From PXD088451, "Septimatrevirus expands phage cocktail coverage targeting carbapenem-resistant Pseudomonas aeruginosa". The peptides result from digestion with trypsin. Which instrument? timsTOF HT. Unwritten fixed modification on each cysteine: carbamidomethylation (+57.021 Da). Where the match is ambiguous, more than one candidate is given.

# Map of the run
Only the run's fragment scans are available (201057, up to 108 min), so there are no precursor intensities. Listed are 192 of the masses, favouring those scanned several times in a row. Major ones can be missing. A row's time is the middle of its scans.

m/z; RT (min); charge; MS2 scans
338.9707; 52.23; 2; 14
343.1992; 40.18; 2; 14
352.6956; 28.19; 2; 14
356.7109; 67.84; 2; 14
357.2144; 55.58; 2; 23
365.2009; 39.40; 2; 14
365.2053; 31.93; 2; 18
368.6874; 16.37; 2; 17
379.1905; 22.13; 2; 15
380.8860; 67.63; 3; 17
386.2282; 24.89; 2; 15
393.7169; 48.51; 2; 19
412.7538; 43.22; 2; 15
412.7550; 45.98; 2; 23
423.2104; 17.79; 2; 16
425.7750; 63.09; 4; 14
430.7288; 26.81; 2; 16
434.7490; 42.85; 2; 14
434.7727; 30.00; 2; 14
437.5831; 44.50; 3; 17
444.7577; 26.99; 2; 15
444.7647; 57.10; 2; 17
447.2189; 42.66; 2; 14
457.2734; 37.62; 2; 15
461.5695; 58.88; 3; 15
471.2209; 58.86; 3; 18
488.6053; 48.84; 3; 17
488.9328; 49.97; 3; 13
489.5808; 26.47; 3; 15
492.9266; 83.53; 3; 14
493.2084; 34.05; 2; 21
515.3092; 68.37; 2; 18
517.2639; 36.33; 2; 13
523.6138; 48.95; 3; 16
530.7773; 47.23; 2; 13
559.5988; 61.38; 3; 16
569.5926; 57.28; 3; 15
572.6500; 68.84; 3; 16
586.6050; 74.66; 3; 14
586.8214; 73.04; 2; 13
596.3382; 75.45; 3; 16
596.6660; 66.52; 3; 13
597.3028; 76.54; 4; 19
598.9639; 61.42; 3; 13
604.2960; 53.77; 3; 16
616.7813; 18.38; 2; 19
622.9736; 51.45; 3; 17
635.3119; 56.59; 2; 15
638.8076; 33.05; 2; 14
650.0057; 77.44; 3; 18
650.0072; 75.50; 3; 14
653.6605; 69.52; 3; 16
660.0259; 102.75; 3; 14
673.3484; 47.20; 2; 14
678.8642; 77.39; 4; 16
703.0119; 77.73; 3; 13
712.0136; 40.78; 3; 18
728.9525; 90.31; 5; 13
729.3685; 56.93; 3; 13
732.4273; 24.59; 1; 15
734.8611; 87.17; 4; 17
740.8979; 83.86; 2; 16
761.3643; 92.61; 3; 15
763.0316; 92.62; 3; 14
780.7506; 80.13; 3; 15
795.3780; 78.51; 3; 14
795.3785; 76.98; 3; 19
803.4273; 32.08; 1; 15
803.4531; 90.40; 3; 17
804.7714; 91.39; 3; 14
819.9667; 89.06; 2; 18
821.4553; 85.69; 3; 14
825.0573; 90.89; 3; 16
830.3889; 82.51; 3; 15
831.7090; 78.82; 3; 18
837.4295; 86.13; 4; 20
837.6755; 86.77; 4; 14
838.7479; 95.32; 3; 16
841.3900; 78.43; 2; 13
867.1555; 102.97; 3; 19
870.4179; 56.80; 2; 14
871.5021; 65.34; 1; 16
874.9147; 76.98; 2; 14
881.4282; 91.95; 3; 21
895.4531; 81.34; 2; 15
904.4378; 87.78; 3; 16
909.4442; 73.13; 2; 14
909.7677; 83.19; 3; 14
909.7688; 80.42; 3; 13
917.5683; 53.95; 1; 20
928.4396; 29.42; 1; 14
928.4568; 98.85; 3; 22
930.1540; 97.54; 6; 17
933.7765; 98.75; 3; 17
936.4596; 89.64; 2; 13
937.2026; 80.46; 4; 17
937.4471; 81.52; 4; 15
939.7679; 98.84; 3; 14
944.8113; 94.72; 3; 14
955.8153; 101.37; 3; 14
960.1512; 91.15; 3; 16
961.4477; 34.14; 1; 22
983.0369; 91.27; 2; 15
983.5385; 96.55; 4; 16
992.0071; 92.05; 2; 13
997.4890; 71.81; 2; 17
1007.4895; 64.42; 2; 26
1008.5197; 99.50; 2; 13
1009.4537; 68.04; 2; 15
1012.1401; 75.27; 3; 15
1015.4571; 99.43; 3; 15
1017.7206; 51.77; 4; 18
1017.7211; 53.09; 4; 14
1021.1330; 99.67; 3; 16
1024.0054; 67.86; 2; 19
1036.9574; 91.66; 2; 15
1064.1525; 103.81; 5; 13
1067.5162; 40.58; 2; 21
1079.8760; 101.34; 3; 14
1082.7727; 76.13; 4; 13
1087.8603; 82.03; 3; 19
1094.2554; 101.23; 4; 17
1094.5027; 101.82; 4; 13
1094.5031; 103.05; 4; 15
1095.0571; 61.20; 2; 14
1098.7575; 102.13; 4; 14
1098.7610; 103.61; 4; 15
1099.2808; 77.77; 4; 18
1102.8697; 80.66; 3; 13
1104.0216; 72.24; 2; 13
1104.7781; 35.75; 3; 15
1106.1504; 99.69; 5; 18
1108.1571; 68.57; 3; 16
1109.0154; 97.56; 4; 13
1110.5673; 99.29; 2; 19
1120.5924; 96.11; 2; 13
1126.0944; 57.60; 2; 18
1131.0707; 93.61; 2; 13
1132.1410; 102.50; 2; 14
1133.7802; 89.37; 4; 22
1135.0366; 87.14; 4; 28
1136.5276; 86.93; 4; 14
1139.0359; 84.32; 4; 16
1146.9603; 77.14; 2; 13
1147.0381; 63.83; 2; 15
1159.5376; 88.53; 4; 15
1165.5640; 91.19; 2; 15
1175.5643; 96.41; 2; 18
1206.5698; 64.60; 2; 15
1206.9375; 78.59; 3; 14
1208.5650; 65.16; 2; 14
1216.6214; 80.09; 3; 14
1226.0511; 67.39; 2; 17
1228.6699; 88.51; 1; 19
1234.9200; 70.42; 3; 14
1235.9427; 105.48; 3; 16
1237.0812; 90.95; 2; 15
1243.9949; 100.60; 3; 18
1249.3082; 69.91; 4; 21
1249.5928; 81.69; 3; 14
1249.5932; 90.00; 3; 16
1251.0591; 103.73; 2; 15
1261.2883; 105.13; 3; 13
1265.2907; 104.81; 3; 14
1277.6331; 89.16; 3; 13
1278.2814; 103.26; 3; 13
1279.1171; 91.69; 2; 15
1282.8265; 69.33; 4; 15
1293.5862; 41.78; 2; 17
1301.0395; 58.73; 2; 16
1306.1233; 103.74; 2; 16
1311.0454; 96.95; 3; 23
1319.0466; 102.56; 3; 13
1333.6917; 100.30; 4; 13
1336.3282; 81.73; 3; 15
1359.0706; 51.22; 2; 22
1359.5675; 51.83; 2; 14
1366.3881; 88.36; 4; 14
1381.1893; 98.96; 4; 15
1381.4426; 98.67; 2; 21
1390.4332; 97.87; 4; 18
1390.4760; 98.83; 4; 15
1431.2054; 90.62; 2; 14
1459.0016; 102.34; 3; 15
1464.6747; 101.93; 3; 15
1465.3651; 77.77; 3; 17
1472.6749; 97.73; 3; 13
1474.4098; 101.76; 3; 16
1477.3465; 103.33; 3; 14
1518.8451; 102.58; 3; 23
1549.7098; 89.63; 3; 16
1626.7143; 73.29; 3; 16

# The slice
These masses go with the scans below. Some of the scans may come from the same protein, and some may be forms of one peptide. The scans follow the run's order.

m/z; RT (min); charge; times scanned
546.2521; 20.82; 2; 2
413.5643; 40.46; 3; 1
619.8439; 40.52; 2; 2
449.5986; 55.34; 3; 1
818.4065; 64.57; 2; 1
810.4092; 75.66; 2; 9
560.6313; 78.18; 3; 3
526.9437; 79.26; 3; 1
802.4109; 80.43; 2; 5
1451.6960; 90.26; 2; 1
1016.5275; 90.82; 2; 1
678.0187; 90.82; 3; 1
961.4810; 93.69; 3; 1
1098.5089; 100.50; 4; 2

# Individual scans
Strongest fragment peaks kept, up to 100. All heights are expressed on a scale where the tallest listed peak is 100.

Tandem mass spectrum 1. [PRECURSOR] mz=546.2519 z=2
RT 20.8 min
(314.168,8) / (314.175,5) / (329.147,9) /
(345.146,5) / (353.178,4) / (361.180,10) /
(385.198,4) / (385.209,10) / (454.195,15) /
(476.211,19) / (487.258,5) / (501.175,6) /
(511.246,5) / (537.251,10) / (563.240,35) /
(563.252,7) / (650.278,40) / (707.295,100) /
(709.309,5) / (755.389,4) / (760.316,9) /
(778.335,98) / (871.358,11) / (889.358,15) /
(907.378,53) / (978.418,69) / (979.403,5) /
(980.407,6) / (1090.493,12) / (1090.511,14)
Shortlist:
1. IAEAGSSDADR (0.99)
Annotated peaks:
314.168,b3
329.147,internal AEAG
345.146,y7-18^2
361.180,y3
385.209,b4
454.195,y9^2
476.211,y4
511.246,b6-18
537.251,prec-18^2
563.240,y5
650.278,y6
707.295,y7
760.316,y8-18
778.335,y8
889.358,y9-18
907.378,y9
978.418,y10

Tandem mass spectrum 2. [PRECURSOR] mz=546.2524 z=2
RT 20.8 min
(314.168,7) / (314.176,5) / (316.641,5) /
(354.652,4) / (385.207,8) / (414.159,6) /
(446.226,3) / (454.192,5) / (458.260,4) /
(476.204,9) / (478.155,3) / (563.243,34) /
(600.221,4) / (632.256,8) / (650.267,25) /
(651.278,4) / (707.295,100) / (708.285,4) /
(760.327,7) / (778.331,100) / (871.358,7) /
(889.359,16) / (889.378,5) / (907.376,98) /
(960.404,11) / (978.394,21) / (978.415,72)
The same precursor as scan 1 and at about the same time. Shared peaks include that scan's y4, y5, y6, y7, y8, y9, y9^2 and y10.
Shortlist:
1. IAEAGSSDADR (0.99)
Annotated peaks:
314.168,b3
316.641,y6-18^2
385.207,b4
454.192,y9^2
476.204,y4
563.243,y5
632.256,y6-18
650.267,y6
707.295,y7
760.327,y8-18
778.331,y8
889.359,y9-18
907.376,y9
960.404,y10-18
978.415,y10

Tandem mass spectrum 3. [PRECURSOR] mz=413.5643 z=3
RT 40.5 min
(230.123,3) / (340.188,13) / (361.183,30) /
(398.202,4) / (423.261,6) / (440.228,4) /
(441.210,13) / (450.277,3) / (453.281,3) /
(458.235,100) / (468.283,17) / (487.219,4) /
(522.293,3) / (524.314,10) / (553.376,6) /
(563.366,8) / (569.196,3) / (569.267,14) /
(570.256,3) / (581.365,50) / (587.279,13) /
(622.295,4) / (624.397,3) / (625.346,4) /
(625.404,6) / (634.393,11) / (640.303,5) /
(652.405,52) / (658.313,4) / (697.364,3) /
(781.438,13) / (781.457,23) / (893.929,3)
Shortlist:
1. KPLELAEPGER (0.99)
Annotated peaks:
340.188,internal PLE
361.183,y3
440.228,y4-18
441.210,y4-17
450.277,b4-18
458.235,y4
468.283,b4
569.267,y5-18
570.256,y5-17
581.365,b5
587.279,y5
634.393,b6-18
640.303,y6-18
652.405,b6
658.313,y6
781.438,b7

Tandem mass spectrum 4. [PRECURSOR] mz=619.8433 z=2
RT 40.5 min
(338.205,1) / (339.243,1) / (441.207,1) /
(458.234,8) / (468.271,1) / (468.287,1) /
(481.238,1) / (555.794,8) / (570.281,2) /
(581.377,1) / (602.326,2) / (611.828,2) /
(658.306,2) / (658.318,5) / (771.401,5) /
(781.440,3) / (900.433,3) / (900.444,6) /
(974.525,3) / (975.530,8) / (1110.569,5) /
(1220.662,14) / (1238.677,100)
The same neutral mass as scan 3, at another charge and at about the same time. The peaks in common include that scan's b4, b5, b7, y4 and y6.
Shortlist:
1. KPLELAEPGER (0.99)
Annotated peaks:
339.243,b3
441.207,y4-17
458.234,y4
468.271,b9^2
468.287,b4
555.794,y10^2
581.377,b5
658.318,y6
771.401,y7
781.440,b7
900.444,y8
1110.569,y10
1238.677,prec

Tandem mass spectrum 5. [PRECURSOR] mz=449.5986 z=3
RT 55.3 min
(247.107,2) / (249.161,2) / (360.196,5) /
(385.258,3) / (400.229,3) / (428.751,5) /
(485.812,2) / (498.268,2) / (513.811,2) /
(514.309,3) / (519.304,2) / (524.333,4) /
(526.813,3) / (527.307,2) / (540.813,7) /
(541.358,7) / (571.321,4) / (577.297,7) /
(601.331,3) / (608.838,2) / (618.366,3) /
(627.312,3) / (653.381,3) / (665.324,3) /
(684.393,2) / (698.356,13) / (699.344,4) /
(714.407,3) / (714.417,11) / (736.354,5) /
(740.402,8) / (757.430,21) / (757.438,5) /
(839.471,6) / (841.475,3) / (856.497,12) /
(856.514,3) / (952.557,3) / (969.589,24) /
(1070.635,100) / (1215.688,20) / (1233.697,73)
Shortlist:
1. IYTLVSEPLRR (0.99)
Annotated peaks:
249.161,a2
360.196,b3-18
428.751,y7^2
524.333,y4-17
526.813,y9-18^2
527.307,y9-17^2
541.358,y4
608.838,y10-17^2
653.381,y5-17
740.402,y6-17
757.430,y6
839.471,y7-17
856.497,y7
952.557,y8-17
969.589,y8
1070.635,y9
1215.688,y10-18
1233.697,y10

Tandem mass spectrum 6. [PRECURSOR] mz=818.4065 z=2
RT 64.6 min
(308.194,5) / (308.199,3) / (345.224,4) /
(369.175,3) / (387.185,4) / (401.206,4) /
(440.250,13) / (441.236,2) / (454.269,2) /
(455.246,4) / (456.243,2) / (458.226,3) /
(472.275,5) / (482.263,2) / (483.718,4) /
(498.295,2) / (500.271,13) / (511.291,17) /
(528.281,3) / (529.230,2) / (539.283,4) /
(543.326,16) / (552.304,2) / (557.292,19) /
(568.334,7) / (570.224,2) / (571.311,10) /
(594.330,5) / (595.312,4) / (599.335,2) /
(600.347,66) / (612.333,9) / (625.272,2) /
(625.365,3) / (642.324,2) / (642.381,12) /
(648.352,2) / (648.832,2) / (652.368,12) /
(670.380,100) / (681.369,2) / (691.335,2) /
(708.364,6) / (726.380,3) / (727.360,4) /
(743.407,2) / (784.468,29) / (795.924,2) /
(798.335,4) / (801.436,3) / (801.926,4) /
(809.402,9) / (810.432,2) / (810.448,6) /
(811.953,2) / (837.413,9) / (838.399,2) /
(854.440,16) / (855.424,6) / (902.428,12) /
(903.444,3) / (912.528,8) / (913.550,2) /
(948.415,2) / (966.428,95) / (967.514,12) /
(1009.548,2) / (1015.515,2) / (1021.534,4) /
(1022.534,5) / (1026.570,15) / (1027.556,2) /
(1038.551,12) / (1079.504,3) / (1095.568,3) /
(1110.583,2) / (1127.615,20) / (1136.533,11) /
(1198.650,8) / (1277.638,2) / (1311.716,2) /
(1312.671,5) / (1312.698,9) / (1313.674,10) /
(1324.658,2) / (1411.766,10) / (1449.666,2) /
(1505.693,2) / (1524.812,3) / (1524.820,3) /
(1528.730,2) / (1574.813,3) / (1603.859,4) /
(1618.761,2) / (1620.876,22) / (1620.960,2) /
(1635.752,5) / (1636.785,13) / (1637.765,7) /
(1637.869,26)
Shortlist:
1. VATDLGIPADLM(ox)M(ox)EK (0.90)
Annotated peaks:
369.175,b4-18
387.185,b4
401.206,internal ATDL
472.275,a5
482.263,b5-18
483.718,y8^2
500.271,b5
539.283,b6-18
557.292,b6
570.224,y4
642.381,a7
652.368,b7-18
670.380,b7
798.335,y6
809.402,prec-18^2
902.428,y8-64
948.415,y8-18
966.428,y8
1015.515,y9-64
1079.504,y9
1136.533,y10

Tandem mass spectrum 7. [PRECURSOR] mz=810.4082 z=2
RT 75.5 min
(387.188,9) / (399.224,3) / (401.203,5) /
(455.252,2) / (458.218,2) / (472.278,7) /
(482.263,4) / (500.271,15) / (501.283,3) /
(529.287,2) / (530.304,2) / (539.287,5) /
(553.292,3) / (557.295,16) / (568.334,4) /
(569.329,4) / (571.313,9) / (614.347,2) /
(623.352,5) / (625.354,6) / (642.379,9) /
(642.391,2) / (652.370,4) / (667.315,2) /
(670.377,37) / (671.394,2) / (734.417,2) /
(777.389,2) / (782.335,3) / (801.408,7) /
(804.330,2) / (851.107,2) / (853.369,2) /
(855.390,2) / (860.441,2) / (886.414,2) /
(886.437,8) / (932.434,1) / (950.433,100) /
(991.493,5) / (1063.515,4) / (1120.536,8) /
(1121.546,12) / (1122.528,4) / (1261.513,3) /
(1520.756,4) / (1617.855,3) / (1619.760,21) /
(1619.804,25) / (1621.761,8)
Against scan 6, the neutral mass is about 16.00 Da lighter. Recurring here: scan 6's b4, b5, b6 and b7. Moved by the same mass: that scan's y6 to 782.335, y8 to 950.433, y9 to 1063.515, y10 to 1120.536.
Shortlist:
1. VATDLGIPADLM(ox)MEK (0.55)
2. VATDLGIPADLMM(ox)EK (0.45)
The fragments leave the site open.
Annotated peaks under the best match:
387.188,b4
399.224,internal DLGI
401.203,internal ATDL
472.278,a5
482.263,b5-18
500.271,b5
539.287,b6-18
557.295,b6
642.379,a7
652.370,b7-18
667.315,y5
670.377,b7
782.335,y6
801.408,prec-18^2
853.369,y7
886.437,y8-64
950.433,y8
1063.515,y9
1120.536,y10
1619.804,prec

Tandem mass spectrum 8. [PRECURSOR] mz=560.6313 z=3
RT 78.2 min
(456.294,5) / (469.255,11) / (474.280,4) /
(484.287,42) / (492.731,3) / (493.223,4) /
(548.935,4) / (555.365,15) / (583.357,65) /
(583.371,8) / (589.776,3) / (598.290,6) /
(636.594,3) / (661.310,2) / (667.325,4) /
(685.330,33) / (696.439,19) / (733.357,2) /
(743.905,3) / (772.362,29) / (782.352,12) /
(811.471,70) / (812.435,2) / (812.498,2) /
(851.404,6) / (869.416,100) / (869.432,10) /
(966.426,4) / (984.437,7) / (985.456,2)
Shortlist:
1. RDVLVLDPSSEFFR (0.99)
Annotated peaks:
456.294,a4
469.255,y3
484.287,b4
492.731,y8^2
555.365,a5
583.357,b5
667.325,y5-18
685.330,y5
696.439,b6
772.362,y6
811.471,b7
851.404,y7-18
869.416,y7
966.426,y8-18
984.437,y8

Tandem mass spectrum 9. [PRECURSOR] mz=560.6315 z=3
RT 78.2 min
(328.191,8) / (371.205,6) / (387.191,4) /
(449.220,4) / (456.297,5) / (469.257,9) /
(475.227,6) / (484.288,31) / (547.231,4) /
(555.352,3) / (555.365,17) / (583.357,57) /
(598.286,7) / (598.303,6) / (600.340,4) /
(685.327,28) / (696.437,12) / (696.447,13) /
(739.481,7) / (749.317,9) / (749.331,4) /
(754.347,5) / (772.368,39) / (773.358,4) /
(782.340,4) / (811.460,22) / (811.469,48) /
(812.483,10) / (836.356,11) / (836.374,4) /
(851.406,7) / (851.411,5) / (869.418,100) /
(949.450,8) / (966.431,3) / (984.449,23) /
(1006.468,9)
The same precursor as scan 8 and at about the same time. Recurring here: that scan's b5, b6, b7, y3, y5, y6, y7 and y8.
Shortlist:
1. RDVLVLDPSSEFFR (0.99)
Annotated peaks:
371.205,b3
456.297,a4
469.257,y3
484.288,b4
555.365,a5
583.357,b5
598.303,y4
685.327,y5
696.437,b6
754.347,y6-18
772.368,y6
811.469,b7
851.406,y7-18
869.418,y7
966.431,y8-18
984.449,y8

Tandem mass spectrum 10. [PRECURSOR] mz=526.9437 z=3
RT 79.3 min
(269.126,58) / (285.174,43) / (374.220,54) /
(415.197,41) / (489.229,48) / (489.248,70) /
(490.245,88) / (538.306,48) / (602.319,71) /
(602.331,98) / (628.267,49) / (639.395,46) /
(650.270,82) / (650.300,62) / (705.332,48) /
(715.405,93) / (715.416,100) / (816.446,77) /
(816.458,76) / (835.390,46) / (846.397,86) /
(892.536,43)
Shortlist:
1. TGVDNYLTLLDAQR (0.90)
Annotated peaks:
374.220,y3
489.248,y4
538.306,y9-17^2
602.331,y5
650.270,b6
715.405,y6
816.458,y7
846.397,b8-18

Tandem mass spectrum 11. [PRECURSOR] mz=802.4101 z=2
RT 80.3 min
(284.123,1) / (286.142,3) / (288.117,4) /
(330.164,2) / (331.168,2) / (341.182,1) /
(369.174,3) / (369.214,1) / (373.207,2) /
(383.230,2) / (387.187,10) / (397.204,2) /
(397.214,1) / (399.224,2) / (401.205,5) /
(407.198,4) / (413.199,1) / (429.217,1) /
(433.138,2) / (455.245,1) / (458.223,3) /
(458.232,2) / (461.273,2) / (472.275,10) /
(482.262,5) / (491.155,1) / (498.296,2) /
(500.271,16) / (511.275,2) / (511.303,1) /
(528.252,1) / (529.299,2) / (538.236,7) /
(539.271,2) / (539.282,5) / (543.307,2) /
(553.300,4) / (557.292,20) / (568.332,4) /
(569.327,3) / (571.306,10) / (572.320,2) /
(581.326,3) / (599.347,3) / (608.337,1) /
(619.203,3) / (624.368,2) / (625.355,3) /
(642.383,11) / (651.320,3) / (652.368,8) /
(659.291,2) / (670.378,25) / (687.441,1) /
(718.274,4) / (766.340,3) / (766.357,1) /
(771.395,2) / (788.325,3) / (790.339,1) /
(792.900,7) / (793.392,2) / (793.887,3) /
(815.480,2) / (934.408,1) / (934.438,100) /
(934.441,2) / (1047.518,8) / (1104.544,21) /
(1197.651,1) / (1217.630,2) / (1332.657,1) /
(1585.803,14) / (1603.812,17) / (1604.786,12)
Against scan 6, this peptide measures about 31.99 Da lighter. Shared peaks include that scan's b4, b5, b6 and b7. Shifted by that mass: that scan's y4 to 538.236, y6 to 766.340, y8 to 934.438, y9 to 1047.518, y10 to 1104.544.
Shortlist:
1. VATDLGIPADLMMEK (0.99)
Annotated peaks:
284.123,internal PAD
286.142,internal DLG
288.117,internal ATD
330.164,internal TDL
369.174,b4-18
387.187,b4
399.224,internal DLGI
401.205,internal ATDL
407.198,y3
472.275,a5
482.262,b5-18
500.271,b5
528.252,internal PADLM
529.299,a6
538.236,y4
539.282,b6-18
557.292,b6
642.383,a7
651.320,y5
652.368,b7-18
659.291,internal PADLMM
670.378,b7
766.340,y6
793.887,prec-17^2
934.438,y8
1047.518,y9
1104.544,y10
1217.630,y11
1332.657,y12
1603.812,prec

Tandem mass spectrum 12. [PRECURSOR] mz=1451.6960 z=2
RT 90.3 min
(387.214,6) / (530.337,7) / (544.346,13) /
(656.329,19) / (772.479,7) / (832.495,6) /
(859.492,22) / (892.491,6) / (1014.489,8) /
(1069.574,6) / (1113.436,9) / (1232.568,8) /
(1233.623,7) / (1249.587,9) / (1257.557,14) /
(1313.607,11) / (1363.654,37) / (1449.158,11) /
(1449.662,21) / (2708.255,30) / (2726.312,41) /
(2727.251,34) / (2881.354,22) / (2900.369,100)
Shortlist: no confident match

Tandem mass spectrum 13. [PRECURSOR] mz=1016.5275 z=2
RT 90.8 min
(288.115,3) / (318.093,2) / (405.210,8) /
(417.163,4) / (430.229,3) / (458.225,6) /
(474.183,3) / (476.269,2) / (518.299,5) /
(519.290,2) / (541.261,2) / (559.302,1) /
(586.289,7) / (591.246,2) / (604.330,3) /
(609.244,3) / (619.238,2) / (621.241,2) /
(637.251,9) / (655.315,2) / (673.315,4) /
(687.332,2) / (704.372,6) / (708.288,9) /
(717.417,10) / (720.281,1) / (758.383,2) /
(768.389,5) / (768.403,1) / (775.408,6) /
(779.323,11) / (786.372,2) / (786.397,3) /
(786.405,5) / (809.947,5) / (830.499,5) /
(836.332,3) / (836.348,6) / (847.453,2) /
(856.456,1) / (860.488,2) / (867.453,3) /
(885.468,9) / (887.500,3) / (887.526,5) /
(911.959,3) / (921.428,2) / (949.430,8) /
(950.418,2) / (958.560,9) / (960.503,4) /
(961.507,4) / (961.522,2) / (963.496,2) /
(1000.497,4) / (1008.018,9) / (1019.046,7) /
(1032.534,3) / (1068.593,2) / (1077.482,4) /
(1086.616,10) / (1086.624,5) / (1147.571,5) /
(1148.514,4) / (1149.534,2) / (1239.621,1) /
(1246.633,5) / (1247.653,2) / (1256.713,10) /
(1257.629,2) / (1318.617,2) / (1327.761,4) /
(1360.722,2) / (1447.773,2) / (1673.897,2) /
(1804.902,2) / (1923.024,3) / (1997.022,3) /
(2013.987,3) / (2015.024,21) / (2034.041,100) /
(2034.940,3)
Shortlist:
1. ATGEVQSLVDASVAWIGNSK (0.99)
Annotated peaks:
405.210,y4
430.229,a5
458.225,b5
518.299,y5
586.289,b6
655.315,b7-18
673.315,b7
704.372,y6
758.383,y7-17
768.389,b8-18
775.408,y7
786.397,b8
856.456,y8-18
867.453,b9-18
885.468,b9
961.507,y9
1000.497,b10
1008.018,prec-17^2
1032.534,y10
1147.571,y11
1239.621,b13-18
1246.633,y12
1257.629,b13
1673.897,y16

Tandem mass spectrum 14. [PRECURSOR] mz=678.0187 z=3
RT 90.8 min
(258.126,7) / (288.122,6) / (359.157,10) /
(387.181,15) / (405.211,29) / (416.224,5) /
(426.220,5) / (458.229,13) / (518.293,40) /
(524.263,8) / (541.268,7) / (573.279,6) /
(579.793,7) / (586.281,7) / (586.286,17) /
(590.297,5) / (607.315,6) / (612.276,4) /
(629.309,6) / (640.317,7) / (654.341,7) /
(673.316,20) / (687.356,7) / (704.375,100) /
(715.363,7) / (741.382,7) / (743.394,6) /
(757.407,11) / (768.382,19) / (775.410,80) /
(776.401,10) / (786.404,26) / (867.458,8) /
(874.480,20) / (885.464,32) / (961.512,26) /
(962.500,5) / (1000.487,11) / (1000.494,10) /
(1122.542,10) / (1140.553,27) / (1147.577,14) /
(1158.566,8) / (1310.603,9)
The same neutral mass as scan 13, in a different charge state and at about the same time. Shared peaks include that scan's b9, b10, y4, y5, y6, y7, y9 and y11.
Shortlist:
1. ATGEVQSLVDASVAWIGNSK (0.99)
Annotated peaks:
258.126,internal AW
288.122,internal TGE
359.157,b4
405.211,y4
458.229,b5
518.293,y5
586.281,b6
654.341,y19^3
673.316,b7
704.375,y6
757.407,y7-18
775.410,y7
786.404,b8
867.458,b9-18
874.480,y8
885.464,b9
961.512,y9
1000.494,b10
1140.553,b12-18
1147.577,y11
1158.566,b12

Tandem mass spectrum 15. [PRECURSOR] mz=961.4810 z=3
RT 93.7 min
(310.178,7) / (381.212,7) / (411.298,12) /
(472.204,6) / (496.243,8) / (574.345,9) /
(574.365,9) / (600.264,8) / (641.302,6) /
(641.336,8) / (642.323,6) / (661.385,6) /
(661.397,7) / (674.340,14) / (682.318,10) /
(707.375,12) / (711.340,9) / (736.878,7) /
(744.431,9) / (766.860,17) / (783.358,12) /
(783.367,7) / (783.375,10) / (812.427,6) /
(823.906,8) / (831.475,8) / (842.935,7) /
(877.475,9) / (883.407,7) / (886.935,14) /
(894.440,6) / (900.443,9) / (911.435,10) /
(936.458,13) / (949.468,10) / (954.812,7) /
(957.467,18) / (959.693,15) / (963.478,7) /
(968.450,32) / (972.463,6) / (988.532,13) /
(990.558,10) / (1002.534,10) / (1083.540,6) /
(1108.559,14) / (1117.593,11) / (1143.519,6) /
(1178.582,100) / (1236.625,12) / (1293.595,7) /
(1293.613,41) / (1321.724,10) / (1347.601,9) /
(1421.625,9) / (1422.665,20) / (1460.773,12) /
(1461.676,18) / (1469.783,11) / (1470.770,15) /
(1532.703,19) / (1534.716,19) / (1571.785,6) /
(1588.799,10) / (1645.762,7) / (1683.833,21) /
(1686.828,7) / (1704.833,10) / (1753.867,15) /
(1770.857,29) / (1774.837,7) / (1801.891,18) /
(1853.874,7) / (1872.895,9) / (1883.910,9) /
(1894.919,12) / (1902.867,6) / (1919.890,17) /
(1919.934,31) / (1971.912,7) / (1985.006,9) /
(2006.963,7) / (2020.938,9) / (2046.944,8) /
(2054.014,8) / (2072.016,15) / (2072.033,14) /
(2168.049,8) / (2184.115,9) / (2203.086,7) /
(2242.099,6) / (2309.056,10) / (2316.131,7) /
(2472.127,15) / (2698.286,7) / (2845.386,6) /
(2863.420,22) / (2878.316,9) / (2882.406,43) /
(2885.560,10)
Shortlist:
1. LALIYSSLEQNDIEDPLGQTWDAYK (0.99)
Annotated peaks:
310.178,y2
381.212,y3
411.298,b4
472.204,internal NDIE
496.243,y4
574.365,b5
661.397,b6
682.318,y5
783.367,y6
911.435,y7
968.450,y8
990.558,b9
1178.582,y10
1293.613,y11
1422.665,y12
1460.773,b13
1571.785,b14-18
1686.828,b15-18
1704.833,b15
1801.891,b16
2309.056,y20
2472.127,y21
2698.286,y23
2882.406,prec

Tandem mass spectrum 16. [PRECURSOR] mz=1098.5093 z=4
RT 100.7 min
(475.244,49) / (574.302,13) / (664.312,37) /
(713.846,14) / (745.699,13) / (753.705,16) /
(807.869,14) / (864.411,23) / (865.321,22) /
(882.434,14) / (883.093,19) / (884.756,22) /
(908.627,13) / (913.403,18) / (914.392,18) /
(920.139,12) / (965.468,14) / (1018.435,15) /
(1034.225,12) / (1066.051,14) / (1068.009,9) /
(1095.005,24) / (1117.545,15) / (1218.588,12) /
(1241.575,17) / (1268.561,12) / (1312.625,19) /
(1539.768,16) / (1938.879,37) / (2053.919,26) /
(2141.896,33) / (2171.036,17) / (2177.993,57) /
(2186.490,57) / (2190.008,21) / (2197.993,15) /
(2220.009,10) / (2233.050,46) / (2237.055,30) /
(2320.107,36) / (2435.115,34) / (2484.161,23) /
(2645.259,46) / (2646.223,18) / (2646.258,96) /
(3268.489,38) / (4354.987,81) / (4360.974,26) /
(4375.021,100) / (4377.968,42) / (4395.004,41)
Shortlist: no confident match

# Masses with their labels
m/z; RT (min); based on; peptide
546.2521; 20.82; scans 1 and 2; IAEAGSSDADR
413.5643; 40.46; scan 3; KPLELAEPGER
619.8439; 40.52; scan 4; KPLELAEPGER
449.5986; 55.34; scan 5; IYTLVSEPLRR
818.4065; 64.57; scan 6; VATDLGIPADLM(ox)M(ox)EK
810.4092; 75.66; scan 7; VATDLGIPADLM(ox)MEK (site uncertain)
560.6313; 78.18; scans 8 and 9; RDVLVLDPSSEFFR
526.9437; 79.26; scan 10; TGVDNYLTLLDAQR
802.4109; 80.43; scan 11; VATDLGIPADLMMEK
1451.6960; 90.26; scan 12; unassigned
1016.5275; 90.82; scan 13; ATGEVQSLVDASVAWIGNSK
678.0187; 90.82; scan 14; ATGEVQSLVDASVAWIGNSK
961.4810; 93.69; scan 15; LALIYSSLEQNDIEDPLGQTWDAYK
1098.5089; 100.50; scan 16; unassigned